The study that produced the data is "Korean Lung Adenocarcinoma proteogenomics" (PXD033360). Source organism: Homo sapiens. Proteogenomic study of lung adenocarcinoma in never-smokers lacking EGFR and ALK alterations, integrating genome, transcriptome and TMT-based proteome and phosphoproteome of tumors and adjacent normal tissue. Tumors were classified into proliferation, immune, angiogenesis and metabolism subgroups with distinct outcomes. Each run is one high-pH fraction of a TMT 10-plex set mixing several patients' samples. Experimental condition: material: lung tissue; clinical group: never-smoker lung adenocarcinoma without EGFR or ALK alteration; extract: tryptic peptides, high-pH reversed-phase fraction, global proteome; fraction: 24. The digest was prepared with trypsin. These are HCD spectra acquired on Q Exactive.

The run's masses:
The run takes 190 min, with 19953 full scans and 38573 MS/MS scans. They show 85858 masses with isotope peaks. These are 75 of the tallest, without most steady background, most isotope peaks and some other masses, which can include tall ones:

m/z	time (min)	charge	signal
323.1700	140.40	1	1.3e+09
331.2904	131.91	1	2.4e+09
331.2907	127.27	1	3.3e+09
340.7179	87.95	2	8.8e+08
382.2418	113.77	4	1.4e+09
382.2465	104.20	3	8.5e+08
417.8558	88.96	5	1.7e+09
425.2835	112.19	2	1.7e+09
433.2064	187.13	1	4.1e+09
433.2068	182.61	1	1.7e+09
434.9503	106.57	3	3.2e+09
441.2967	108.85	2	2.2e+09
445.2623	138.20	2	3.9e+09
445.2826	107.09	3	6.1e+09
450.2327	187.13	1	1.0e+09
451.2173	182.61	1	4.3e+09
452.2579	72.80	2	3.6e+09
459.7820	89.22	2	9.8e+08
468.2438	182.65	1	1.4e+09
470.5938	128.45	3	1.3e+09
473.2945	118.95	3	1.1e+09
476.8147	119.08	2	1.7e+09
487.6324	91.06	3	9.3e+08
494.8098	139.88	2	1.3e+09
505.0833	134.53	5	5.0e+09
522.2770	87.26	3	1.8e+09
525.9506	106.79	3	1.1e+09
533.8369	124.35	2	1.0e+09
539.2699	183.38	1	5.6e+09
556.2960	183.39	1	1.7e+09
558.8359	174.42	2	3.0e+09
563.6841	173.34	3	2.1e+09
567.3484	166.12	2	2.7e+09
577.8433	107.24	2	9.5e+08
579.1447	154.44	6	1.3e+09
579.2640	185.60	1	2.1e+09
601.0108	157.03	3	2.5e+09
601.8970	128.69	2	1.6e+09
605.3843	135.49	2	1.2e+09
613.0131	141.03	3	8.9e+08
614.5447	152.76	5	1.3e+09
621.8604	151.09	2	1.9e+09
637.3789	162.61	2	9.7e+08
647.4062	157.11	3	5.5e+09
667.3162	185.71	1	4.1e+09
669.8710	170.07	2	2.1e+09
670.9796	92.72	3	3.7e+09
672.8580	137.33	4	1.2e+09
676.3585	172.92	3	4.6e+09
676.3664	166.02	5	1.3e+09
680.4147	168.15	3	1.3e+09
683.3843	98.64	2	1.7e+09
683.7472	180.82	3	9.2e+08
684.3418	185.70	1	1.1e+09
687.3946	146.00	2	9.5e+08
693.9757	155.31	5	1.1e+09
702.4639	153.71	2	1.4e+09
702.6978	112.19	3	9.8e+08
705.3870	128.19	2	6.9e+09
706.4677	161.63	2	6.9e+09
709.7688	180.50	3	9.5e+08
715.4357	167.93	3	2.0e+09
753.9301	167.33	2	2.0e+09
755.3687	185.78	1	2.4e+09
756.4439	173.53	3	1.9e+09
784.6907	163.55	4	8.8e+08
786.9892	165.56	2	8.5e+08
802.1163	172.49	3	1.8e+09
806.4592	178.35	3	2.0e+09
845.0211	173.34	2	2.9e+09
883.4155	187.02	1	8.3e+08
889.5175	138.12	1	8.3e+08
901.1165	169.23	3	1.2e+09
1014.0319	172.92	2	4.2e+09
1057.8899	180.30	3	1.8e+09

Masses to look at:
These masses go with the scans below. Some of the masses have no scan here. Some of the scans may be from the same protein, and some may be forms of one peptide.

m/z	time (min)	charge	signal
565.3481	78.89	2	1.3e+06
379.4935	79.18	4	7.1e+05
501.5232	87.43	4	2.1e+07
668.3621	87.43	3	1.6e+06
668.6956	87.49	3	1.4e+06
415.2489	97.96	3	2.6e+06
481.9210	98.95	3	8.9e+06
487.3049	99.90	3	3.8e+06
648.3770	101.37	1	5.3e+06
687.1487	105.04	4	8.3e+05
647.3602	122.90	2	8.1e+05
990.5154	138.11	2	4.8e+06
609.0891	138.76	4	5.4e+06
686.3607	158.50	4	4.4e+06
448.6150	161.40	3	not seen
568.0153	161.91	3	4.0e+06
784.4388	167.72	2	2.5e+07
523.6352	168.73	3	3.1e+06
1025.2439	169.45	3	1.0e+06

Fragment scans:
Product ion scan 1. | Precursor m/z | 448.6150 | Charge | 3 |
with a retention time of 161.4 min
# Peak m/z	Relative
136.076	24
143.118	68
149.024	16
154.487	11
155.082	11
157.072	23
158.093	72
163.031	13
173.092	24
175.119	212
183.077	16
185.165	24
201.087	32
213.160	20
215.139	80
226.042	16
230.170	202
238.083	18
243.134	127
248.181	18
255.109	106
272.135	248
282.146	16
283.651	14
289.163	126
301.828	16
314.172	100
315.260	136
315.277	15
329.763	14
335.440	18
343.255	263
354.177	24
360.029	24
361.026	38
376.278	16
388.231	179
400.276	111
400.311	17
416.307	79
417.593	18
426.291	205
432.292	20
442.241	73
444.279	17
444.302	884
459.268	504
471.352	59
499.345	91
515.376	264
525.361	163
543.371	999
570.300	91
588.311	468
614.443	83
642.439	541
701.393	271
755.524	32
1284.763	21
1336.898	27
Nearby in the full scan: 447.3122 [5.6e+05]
Ions assigned:
175.119 y1
289.163 y2
388.231 y3
459.268 y4
588.311 y5
701.393 y6
343.255 b1
444.302 b2
543.371 b3
642.439 b4
755.524 b5
158.093 y1-NH3
272.135 y2-NH3
442.241 y4-NH3
570.300 y5-H2O
426.291 b2-H2O
525.361 b3-H2O
315.260 a1
416.307 a2
515.376 a3
614.443 a4
173.092 internal EA-CO
183.077 internal EA-H2O
185.165 internal VL-CO
201.087 internal EA
213.160 internal VL
215.139 internal LE-CO
243.134 internal LE
314.172 internal LEA
230.170 whole tag
Candidate: (tmt)-LTVVLEAVNR via the M+1 peak
Estimated confidence: 0.99
Other possibilities: none

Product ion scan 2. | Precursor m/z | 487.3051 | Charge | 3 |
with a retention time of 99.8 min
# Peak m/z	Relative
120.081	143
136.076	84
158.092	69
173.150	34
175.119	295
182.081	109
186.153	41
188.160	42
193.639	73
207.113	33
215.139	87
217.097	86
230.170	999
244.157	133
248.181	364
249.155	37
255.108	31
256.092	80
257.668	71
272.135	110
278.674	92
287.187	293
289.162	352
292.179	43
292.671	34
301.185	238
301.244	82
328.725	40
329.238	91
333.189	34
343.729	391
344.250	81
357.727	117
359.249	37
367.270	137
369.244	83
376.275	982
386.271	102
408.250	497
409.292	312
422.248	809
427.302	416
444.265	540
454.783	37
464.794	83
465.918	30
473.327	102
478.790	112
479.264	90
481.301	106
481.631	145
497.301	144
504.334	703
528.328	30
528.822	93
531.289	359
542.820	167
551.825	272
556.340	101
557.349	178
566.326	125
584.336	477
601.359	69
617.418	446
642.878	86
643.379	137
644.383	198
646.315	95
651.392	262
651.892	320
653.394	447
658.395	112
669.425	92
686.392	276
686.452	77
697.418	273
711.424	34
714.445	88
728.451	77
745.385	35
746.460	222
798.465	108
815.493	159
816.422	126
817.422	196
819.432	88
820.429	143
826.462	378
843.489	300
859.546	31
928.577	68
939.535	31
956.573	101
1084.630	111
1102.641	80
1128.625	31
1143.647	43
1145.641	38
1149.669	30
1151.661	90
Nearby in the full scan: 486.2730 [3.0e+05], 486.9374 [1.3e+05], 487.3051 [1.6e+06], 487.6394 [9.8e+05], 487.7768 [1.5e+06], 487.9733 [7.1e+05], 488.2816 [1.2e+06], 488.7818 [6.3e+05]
Ions assigned:
376.275 y1
504.334 y2
617.418 y3
746.460 y4
859.546 y5
287.187 y5^3+
386.271 b1
193.639 b1^2+
257.668 b2^2+
601.359 b3
301.185 b3^2+
714.445 b4
357.727 b4^2+
843.489 b5
422.248 b5^2+
956.573 b6
478.790 b6^2+
1084.630 b7
542.820 b7^2+
359.249 y1-NH3
244.157 y2-NH3^2+
728.451 y4-H2O
528.822 y7-H2O^2+
497.301 b2-NH3
249.155 b2-NH3^2+
584.336 b3-NH3
292.179 b3-H2O^2+
292.671 b3-NH3^2+
697.418 b4-NH3
826.462 b5-NH3
686.452 a4
815.493 a5
928.577 a6
481.301 prec-H2O^3+
481.631 prec-NH3^3+
230.170 whole tag
Candidate: (tmt)-RQSLELQK(tmt)
Estimated confidence: 0.99
Other possibilities: none

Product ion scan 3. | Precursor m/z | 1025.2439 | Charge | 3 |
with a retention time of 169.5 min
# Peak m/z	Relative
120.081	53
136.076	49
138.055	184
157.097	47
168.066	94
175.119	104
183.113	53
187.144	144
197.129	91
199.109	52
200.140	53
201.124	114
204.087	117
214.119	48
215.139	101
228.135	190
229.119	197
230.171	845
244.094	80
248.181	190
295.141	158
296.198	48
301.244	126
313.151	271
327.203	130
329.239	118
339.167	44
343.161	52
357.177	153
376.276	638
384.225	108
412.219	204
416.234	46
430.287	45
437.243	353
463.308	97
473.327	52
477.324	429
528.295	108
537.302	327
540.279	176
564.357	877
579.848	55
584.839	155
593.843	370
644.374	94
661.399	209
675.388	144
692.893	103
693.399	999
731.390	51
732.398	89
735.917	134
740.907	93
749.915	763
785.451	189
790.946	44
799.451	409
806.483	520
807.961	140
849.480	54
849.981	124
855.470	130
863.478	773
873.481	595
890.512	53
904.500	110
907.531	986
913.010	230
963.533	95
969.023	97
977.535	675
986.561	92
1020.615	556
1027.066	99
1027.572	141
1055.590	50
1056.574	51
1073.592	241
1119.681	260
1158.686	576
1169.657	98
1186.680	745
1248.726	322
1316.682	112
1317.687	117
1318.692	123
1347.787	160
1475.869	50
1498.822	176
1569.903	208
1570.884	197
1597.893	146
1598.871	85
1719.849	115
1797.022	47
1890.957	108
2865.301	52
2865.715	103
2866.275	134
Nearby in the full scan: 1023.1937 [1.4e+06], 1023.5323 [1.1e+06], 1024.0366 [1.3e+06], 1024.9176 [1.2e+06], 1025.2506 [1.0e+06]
Ions assigned:
376.276 y1
477.324 y2
564.357 y3
693.399 y4
806.483 y5
907.531 y6
1020.615 y7
1119.681 y8
1248.726 y9
1347.787 y10
661.399 b3
873.481 b5
437.243 b5^2+
986.561 b6
1073.592 b7
537.302 b7^2+
1186.680 b8
593.843 b8^2+
692.893 b10^2+
1498.822 b11
749.915 b11^2+
1597.893 b12
799.451 b12^2+
863.478 b13^2+
913.010 b14^2+
977.535 b15^2+
1027.066 b16^2+
675.388 y4-H2O
890.512 y6-NH3
644.374 b3-NH3
855.470 b5-H2O
1055.590 b7-H2O
1056.574 b7-NH3
528.295 b7-H2O^2+
1169.657 b8-NH3
584.839 b8-H2O^2+
740.907 b11-H2O^2+
904.500 b14-NH3^2+
969.023 b15-NH3^2+
1158.686 a8
1569.903 a12
183.113 internal LS-H2O
187.144 internal IT-CO
197.129 internal IT-H2O
199.109 internal PT
200.140 internal VQ-CO
201.124 internal LS
214.119 internal NV
215.139 internal IT
228.135 internal VQ
229.119 internal DL
295.141 internal PTN-H2O
313.151 internal PTN
327.203 internal VQV
339.167 internal QVE-H2O
357.177 internal QVE
412.219 internal PTNV
540.279 internal PTNVQ
120.081 immonium F
230.171 whole tag
1027.572 b16^2+ M+1
Candidate: (tmt)-RFQPDLSLPTNVQVEVITIESTK(tmt) via the M+1 peak
Estimated confidence: 0.90
Other possibilities: none

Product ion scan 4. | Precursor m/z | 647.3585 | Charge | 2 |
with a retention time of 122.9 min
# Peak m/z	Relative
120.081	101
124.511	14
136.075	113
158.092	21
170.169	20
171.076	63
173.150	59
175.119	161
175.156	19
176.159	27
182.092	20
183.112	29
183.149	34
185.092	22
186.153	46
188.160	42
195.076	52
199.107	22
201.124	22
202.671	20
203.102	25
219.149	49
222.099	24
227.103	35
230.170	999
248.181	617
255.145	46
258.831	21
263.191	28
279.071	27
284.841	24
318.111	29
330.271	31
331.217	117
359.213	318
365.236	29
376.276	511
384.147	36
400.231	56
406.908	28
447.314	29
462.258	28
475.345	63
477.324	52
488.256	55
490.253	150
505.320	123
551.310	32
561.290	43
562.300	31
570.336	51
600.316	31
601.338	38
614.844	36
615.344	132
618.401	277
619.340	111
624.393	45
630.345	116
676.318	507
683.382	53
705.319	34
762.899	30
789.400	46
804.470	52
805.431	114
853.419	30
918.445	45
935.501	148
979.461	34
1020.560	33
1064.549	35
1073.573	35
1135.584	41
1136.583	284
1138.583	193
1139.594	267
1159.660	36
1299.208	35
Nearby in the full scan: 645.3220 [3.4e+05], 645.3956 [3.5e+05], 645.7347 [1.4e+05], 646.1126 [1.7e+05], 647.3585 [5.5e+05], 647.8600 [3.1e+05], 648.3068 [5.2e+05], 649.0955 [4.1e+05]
Ions assigned:
376.276 y1
505.320 y2
618.401 y3
804.470 y5
935.501 y6
359.213 b1
490.253 b2
561.290 b3
676.318 b4
789.400 b5
918.445 b6
331.217 a1
462.258 a2
318.111 internal MAD
230.170 whole tag
Candidate: (tmt)-EMADLEK(tmt)
Estimated confidence: 0.95
Other possibilities: none

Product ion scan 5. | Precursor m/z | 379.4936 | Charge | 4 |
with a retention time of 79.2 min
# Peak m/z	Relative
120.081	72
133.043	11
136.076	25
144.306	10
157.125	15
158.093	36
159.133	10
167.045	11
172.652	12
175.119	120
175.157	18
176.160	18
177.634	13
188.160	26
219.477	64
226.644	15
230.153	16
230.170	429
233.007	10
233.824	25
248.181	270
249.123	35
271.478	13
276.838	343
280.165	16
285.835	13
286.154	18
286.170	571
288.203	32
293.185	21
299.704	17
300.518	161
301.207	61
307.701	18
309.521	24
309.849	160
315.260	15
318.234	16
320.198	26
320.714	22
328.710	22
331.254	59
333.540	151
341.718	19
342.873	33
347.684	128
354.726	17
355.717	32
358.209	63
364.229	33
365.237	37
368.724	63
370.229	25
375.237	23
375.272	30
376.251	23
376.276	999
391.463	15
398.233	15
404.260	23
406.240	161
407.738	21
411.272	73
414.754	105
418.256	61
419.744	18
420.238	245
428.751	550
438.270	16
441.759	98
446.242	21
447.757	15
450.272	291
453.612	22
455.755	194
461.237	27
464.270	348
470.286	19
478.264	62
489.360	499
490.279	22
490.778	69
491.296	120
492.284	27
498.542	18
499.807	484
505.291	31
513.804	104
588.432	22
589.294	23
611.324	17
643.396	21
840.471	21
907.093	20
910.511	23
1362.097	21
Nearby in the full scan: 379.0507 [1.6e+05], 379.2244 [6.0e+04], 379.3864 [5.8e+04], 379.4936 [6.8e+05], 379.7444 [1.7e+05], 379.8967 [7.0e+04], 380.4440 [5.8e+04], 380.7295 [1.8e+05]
Ions assigned:
376.276 y1
489.360 y2
588.432 y3
328.710 b3^2+
219.477 b3^3+
364.229 b4^2+
428.751 b5^2+
286.170 b5^3+
464.270 b6^2+
309.849 b6^3+
513.804 b7^2+
342.873 b7^3+
320.198 b3-NH3^2+
355.717 b4-NH3^2+
419.744 b5-H2O^2+
420.238 b5-NH3^2+
910.511 b6-NH3
455.755 b6-NH3^2+
505.291 b7-NH3^2+
375.237 prec-NH3^4+
230.170 whole tag
Candidate: (tmt)-RNRAEAVLK(tmt)
Estimated confidence: 0.75
Other possibilities: none

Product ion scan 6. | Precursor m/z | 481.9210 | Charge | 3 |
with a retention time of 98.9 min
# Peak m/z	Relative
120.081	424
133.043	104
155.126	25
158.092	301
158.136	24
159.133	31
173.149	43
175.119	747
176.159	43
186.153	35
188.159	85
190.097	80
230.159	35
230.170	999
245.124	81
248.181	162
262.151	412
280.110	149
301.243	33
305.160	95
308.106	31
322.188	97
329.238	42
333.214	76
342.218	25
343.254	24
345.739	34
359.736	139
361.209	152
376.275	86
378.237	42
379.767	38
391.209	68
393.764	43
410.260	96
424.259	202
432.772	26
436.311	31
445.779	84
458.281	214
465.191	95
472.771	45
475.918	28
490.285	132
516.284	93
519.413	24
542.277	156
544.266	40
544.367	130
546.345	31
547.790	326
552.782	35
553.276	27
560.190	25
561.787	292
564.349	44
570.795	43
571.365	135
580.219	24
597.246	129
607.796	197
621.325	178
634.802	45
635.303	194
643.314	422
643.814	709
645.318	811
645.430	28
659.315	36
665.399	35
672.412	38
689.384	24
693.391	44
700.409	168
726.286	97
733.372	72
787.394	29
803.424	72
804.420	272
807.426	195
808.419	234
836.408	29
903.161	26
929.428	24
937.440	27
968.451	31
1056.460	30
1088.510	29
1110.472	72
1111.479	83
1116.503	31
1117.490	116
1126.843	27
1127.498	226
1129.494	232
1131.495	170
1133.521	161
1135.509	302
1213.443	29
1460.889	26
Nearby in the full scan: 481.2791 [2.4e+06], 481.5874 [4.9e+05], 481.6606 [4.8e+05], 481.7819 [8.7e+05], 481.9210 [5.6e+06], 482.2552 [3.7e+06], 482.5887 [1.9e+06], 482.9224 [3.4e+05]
Ions assigned:
175.119 y1
322.188 y2
597.246 y4
726.286 y5
542.277 y6^2+
361.209 b1
359.736 b2^2+
424.259 b3^2+
561.787 b5^2+
158.092 y1-NH3
305.160 y2-NH3
465.191 y3-NH3
580.219 y4-NH3
472.771 b4-H2O^2+
552.782 b5-H2O^2+
553.276 b5-NH3^2+
333.214 a1
475.918 prec-H2O^3+
120.081 immonium F
133.043 immonium C(cam)
230.170 whole tag
Candidate: (tmt)-MK(tmt)EDC(cam)FR
Estimated confidence: 0.95
Other possibilities: none

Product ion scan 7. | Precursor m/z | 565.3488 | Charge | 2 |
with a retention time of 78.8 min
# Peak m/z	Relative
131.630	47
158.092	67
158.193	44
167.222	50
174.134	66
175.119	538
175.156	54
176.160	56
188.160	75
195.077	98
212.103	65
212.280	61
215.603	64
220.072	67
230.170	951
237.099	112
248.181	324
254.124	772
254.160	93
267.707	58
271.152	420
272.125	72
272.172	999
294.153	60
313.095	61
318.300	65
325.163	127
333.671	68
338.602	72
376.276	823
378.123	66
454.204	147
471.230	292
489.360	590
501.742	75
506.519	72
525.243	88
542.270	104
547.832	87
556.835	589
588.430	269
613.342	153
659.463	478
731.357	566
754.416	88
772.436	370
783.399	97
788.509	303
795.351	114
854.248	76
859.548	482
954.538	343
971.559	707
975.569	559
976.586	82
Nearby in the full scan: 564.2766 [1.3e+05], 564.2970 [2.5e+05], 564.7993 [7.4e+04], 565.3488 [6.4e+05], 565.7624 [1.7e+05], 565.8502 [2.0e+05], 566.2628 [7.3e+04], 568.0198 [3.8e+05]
Ions assigned:
376.276 y1
489.360 y2
588.430 y3
659.463 y4
788.509 y5
859.548 y6
271.152 b2
471.230 b4
542.270 b5
754.416 b7
254.124 b2-NH3
325.163 b3-NH3
454.204 b4-NH3
525.243 b5-NH3
556.835 prec-NH3^2+
272.125 internal AEA
230.170 whole tag
Candidate: NRAEAVLK(tmt)
Estimated confidence: 0.99
Other possibilities: none

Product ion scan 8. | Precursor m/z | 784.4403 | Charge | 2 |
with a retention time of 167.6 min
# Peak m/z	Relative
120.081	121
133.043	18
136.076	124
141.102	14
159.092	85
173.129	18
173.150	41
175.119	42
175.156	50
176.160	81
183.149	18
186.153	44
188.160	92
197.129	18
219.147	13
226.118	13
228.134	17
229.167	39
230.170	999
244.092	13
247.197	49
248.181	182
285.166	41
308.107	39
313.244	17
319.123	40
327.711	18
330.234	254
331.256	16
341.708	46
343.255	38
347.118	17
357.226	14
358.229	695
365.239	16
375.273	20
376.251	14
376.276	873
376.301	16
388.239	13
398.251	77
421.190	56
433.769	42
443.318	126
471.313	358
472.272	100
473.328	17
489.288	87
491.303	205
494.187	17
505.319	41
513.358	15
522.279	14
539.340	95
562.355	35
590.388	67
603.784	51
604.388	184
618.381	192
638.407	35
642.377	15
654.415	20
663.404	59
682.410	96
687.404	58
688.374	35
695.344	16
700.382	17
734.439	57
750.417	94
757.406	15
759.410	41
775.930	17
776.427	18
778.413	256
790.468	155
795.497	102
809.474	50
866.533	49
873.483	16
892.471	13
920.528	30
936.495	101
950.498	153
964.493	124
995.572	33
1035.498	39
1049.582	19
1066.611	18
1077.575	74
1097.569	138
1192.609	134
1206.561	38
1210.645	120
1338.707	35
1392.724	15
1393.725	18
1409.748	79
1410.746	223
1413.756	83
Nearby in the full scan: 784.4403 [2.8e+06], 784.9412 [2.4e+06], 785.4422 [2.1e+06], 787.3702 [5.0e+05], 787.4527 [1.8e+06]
Ions assigned:
376.276 y1
491.303 y2
604.388 y3
790.468 y4
950.498 y5
1097.569 y6
1210.645 y7
358.229 b1
471.313 b2
618.381 b3
778.413 b4
964.493 b5
1077.575 b6
1192.609 b7
330.234 a1
443.318 a2
590.388 a3
750.417 a4
936.495 a5
1049.582 a6
775.930 prec-NH3^2+
308.107 internal FC(cam)
319.123 internal C(cam)W-CO
347.118 internal C(cam)W
421.190 internal LFC(cam)
494.187 internal FC(cam)W
120.081 immonium F
133.043 immonium C(cam)
159.092 immonium W
230.170 whole tag
776.427 prec-NH3^2+ M+1
Candidate: (tmt)-QLFC(cam)WIDK(tmt)
Estimated confidence: 0.50
Other possibilities: (tmt)-QLFC(cam)WLDK(tmt) [0.50]
Another precursor seems to contribute: (tmt)-ASTPNGYDNGIIWATWK(tmt), 3+, precursor 784.75. Ions: b2 388.239, b3 489.288, y2 562.355, y3 663.404, b5 700.382, y4 734.439, b6 757.406, b8 1035.498, b10 1206.561

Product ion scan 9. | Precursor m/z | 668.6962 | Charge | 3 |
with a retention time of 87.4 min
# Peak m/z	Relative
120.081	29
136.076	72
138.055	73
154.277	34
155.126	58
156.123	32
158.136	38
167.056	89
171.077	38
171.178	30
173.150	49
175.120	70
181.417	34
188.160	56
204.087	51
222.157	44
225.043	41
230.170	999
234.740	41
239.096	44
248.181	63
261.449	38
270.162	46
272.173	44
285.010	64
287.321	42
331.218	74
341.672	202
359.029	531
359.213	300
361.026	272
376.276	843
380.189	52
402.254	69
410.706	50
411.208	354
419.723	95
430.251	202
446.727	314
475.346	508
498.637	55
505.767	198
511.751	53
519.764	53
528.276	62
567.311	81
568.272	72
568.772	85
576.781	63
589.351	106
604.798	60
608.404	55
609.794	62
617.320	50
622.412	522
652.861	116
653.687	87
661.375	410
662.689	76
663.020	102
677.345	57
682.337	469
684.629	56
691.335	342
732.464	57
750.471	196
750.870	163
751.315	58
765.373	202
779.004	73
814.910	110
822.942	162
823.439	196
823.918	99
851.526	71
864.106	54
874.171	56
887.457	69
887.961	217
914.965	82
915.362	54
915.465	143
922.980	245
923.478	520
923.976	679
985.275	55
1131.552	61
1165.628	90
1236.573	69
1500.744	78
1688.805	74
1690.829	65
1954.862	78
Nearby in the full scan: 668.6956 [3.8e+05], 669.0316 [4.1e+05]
Ions assigned:
376.276 y1
475.346 y2
622.412 y3
750.471 y4
851.526 y5
661.375 y9^2+
822.942 y12^2+
359.213 b1
430.251 b2
567.311 b3
682.337 b4
341.672 b4^2+
419.723 b5^2+
519.764 b7^2+
576.781 b8^2+
691.335 b10^2+
732.464 y4-H2O
652.861 y9-NH3^2+
411.208 b5-NH3^2+
446.727 b6-NH3^2+
568.272 b8-NH3^2+
1236.573 b9-NH3
331.218 a1
402.254 a2
662.689 prec-NH3^3+
120.081 immonium F
230.170 whole tag
568.772 b8-NH3^2+ M+1
663.020 prec-NH3^3+ M+1
823.439 y12^2+ M+1
Candidate: (tmt)-EAHDRAENTQFVK(tmt) via the M+1 peak
Estimated confidence: 0.99
Other possibilities: none

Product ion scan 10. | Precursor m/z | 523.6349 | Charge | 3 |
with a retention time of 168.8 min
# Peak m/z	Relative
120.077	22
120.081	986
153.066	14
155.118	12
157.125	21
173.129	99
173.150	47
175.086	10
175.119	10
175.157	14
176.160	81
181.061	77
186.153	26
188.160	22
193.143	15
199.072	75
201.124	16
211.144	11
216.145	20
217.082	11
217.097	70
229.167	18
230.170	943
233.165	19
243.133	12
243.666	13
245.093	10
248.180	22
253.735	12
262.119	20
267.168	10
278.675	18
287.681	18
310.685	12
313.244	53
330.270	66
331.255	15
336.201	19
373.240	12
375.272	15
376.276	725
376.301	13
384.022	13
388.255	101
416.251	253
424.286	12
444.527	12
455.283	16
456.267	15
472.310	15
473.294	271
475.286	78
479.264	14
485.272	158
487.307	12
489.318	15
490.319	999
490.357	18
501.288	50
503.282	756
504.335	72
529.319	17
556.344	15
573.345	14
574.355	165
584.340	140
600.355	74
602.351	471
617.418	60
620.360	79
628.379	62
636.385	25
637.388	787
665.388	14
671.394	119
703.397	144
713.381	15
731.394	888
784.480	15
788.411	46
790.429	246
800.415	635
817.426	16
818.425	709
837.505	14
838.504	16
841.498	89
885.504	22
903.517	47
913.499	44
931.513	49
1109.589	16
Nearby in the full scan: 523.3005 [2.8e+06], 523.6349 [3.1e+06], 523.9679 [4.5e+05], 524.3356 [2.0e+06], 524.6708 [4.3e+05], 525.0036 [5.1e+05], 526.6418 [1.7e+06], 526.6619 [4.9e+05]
Ions assigned:
376.276 y1
490.319 y2
637.388 y3
837.505 y5
416.251 b1
503.282 b2
602.351 b3
731.394 b4
818.425 b5
931.513 b6
472.310 y2-H2O
473.294 y2-NH3
620.360 y3-NH3
310.685 y3-NH3^2+
485.272 b2-H2O
584.340 b3-H2O
713.381 b4-H2O
800.415 b5-H2O
913.499 b6-H2O
388.255 a1
475.286 a2
574.355 a3
703.397 a4
790.429 a5
903.517 a6
173.129 internal SI-CO
199.072 internal ES-H2O
201.124 internal SI
217.082 internal ES
262.119 internal FN
120.081 immonium F
230.170 whole tag
838.504 y5 M+1
Candidate: (tmt)-WSVESIFNK(tmt) via the M+1 peak
Estimated confidence: 0.99
Other possibilities: none

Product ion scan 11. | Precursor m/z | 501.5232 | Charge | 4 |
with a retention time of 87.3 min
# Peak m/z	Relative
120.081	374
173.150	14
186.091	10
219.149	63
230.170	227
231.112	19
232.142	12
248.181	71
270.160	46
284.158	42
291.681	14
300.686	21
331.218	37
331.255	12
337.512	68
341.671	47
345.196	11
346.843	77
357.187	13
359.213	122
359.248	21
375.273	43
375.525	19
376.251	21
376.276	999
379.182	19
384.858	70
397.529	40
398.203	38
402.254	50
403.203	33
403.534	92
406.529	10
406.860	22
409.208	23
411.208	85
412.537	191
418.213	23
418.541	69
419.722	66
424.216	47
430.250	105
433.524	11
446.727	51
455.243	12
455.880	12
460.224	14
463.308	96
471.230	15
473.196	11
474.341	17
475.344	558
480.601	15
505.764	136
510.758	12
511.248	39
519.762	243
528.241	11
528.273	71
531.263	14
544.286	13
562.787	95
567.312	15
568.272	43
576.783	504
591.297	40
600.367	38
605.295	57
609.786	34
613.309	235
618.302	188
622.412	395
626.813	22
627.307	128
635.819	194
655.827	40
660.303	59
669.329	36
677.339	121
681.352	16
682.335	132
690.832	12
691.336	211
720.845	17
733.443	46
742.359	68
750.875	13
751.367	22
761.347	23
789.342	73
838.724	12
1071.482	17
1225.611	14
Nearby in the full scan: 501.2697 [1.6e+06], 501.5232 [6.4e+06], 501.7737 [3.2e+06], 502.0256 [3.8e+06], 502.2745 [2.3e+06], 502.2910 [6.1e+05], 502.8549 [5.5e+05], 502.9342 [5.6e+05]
Ions assigned:
376.276 y1
475.344 y2
622.412 y3
359.213 b1
430.250 b2
567.312 b3
284.158 b3^2+
682.335 b4
341.671 b4^2+
419.722 b5^2+
455.243 b6^2+
519.762 b7^2+
346.843 b7^3+
576.783 b8^2+
384.858 b8^3+
627.307 b9^2+
418.541 b9^3+
691.336 b10^2+
359.248 y1-NH3
733.443 y4-NH3
411.208 b5-NH3^2+
446.727 b6-NH3^2+
510.758 b7-H2O^2+
511.248 b7-NH3^2+
568.272 b8-NH3^2+
618.302 b9-H2O^2+
331.218 a1
402.254 a2
357.187 internal RAE
471.230 internal RAEN
473.196 internal ENTQ
120.081 immonium F
230.170 whole tag
Candidate: (tmt)-EAHDRAENTQFVK(tmt)
Estimated confidence: 0.99
Other possibilities: none

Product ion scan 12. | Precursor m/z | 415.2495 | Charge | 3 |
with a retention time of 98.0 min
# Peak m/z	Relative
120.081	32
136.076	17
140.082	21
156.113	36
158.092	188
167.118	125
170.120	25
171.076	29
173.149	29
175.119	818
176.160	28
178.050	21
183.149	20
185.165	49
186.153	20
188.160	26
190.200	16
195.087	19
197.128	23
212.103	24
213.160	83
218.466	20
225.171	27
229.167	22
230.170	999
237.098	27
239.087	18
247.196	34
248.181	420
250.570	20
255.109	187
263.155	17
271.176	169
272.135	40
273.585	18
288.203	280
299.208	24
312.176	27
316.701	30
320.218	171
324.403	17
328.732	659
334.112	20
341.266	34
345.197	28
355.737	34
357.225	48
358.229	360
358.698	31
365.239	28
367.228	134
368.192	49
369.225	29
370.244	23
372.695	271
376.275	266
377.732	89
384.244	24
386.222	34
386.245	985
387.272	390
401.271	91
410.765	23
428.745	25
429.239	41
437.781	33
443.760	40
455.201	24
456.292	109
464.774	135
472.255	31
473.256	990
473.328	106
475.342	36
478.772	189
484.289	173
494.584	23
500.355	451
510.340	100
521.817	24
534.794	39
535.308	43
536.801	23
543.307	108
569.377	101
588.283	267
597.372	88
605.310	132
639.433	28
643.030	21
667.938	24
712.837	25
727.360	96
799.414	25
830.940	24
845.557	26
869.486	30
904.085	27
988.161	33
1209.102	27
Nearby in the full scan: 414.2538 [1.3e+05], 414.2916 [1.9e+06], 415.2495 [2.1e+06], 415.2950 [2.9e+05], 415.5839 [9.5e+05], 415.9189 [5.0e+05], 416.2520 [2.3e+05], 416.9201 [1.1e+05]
Ions assigned:
175.119 y1
288.203 y2
387.272 y3
500.355 y4
328.732 y5^2+
386.245 y6^2+
443.760 y7^2+
358.229 b1
473.256 b2
588.283 b3
372.695 b4^2+
429.239 b5^2+
478.772 b6^2+
535.308 b7^2+
158.092 y1-NH3
271.176 y2-NH3
370.244 y3-NH3
639.433 y5-NH3
320.218 y5-NH3^2+
377.732 y6-NH3^2+
869.486 y7-NH3
727.360 b4-NH3
185.165 internal LV-CO
213.160 internal LV
272.135 internal DR
484.289 internal DRLV
230.170 whole tag
Candidate: (tmt)-QDDRLVLR
Estimated confidence: 0.99
Other possibilities: none

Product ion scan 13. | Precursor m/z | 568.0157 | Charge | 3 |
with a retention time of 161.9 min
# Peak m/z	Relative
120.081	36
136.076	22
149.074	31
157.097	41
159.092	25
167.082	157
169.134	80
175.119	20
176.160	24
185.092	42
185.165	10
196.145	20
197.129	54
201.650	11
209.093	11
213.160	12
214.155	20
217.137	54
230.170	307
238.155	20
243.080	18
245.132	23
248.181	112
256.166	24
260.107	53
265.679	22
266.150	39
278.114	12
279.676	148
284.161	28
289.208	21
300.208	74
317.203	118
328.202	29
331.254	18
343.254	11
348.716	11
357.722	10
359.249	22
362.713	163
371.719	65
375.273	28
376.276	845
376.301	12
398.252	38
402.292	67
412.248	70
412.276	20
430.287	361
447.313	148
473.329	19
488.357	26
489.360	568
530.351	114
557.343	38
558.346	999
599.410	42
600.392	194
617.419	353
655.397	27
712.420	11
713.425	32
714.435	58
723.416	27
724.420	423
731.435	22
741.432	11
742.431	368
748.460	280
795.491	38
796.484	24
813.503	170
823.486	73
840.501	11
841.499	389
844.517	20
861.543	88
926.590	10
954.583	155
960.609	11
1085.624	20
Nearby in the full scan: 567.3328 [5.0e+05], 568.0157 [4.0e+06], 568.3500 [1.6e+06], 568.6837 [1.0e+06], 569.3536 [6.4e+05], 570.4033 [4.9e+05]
Ions assigned:
376.276 y1
489.360 y2
617.419 y3
748.460 y4
861.543 y5
960.609 y6
317.203 b1
430.287 b2
558.346 b3
655.397 b4
742.431 b5
841.499 b6
954.583 b7
1085.624 b8
359.249 y1-NH3
599.410 y3-H2O
600.392 y3-NH3
731.435 y4-NH3
844.517 y5-NH3
412.276 b2-H2O
724.420 b5-H2O
823.486 b6-H2O
289.208 a1
402.292 a2
530.351 a3
714.435 a5
813.503 a6
926.590 a7
157.097 internal PS-CO
167.082 internal PS-H2O
185.092 internal PS
185.165 internal VL-CO
213.160 internal VL
217.137 internal LM-CO
245.132 internal LM
260.107 internal MQ
266.150 internal PSV-H2O
284.161 internal PSV
230.170 whole tag
Candidate: (tmt)-SLQPSVLMQLK(tmt)
Estimated confidence: 0.99
Other possibilities: none

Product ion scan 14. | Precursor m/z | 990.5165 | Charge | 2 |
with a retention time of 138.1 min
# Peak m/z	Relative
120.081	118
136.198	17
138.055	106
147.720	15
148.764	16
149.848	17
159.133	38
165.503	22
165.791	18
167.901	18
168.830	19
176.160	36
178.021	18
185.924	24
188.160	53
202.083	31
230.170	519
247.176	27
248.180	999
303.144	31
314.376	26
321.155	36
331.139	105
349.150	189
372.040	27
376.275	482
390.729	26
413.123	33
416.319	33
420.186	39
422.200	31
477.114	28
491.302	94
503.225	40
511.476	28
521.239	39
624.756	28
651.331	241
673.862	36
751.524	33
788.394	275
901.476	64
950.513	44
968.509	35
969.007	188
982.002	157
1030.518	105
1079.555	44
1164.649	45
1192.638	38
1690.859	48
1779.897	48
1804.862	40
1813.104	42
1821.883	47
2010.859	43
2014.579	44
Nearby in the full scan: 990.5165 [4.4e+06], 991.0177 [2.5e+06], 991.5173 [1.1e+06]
Ions assigned:
376.275 y1
491.302 y2
651.331 y3
788.394 y4
901.476 y5
1030.518 y6
950.513 b7
1079.555 b8
1192.638 b9
1164.649 a9
982.002 prec-NH3^2+
413.123 internal HC(cam)D
120.081 immonium F
230.170 whole tag
Candidate: (tmt)-GTFSQLSELHC(cam)DK(tmt)
Estimated confidence: 0.99
Other possibilities: none

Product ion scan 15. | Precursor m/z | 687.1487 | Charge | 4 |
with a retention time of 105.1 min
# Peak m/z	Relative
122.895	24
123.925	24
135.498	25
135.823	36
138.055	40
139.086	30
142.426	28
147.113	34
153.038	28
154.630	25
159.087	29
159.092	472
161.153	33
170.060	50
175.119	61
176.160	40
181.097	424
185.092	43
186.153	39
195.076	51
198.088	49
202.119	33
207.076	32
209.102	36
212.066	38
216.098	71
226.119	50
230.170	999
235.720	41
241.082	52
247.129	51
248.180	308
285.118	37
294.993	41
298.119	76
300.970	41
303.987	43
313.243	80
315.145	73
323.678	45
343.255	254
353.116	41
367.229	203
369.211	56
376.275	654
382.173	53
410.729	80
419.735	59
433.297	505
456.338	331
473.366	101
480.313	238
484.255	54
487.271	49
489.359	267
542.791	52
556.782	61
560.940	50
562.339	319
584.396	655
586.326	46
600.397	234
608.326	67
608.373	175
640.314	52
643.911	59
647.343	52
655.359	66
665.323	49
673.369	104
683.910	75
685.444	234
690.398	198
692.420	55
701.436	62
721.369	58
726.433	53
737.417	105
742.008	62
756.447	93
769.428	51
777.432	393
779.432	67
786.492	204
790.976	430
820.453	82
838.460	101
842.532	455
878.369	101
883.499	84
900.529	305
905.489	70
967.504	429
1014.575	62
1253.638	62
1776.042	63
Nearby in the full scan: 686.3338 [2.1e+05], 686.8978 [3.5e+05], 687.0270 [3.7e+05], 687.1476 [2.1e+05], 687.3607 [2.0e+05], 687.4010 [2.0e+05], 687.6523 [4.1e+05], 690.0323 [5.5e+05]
Ions assigned:
376.275 y1
489.359 y2
842.532 y5
600.397 y6^2+
643.911 y7^2+
343.255 b1
456.338 b2
584.396 b3
685.444 b4
786.492 b5
900.529 b6
1014.575 b7
692.420 y8-NH3^2+
230.170 whole tag
Candidate: (tmt)-LLQTTNNSPM(ox)NSK(tmt)PQQIK(tmt)
Estimated confidence: 0.90
Other possibilities: none

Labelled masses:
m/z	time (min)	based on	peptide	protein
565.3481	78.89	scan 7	NRAEAVLK(tmt)	UBA6
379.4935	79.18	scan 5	(tmt)-RNRAEAVLK(tmt) (uncertain)	UBA6, if the peptide is right
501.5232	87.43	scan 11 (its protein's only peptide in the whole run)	(tmt)-EAHDRAENTQFVK(tmt)	HMOX2 (rests on one peptide)
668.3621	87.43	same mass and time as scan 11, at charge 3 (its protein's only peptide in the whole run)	(tmt)-EAHDRAENTQFVK(tmt)	HMOX2 (rests on one peptide)
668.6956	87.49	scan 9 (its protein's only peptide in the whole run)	(tmt)-EAHDRAENTQFVK(tmt) via the M+1 peak	HMOX2 (rests on one peptide)
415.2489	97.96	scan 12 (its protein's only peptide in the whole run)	(tmt)-QDDRLVLR	ARHGEF12 (rests on one peptide)
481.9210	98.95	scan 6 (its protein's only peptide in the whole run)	(tmt)-MK(tmt)EDC(cam)FR	CTSC (rests on one peptide)
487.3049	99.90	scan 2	(tmt)-RQSLELQK(tmt)	BAZ1B
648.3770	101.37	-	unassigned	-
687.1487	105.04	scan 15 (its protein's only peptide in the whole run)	(tmt)-LLQTTNNSPM(ox)NSK(tmt)PQQIK(tmt)	GTPBP1 (rests on one peptide)
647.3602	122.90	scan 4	(tmt)-EMADLEK(tmt)	COMMD5
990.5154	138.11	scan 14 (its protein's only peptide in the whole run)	(tmt)-GTFSQLSELHC(cam)DK(tmt)	HBD (or a close relative) (rests on one peptide)
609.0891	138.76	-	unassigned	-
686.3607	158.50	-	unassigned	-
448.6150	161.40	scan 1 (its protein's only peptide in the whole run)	(tmt)-LTVVLEAVNR via the M+1 peak	PARVG (rests on one peptide)
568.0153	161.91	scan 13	(tmt)-SLQPSVLMQLK(tmt)	COMMD5
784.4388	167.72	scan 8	(tmt)-QLFC(cam)WIDK(tmt) (I or L uncertain)	PITPNB (or a close relative)
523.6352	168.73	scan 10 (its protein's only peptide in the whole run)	(tmt)-WSVESIFNK(tmt) via the M+1 peak	PARVG (rests on one peptide)
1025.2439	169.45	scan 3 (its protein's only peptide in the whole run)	(tmt)-RFQPDLSLPTNVQVEVITIESTK(tmt) via the M+1 peak	PARVG (rests on one peptide)

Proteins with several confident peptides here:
- Scans 1, 3 and 10: 3 peptides of Gamma-parvin (PARVG, Q9HBI0). These scans cover residues 106-115, 126-134 and 149-171 of its 331 residues.
- Scans 4 and 13: 2 peptides of COMM domain-containing protein 5 (COMMD5, Q9GZQ3). These scans cover residues 171-181 and 210-216 of its 224 residues.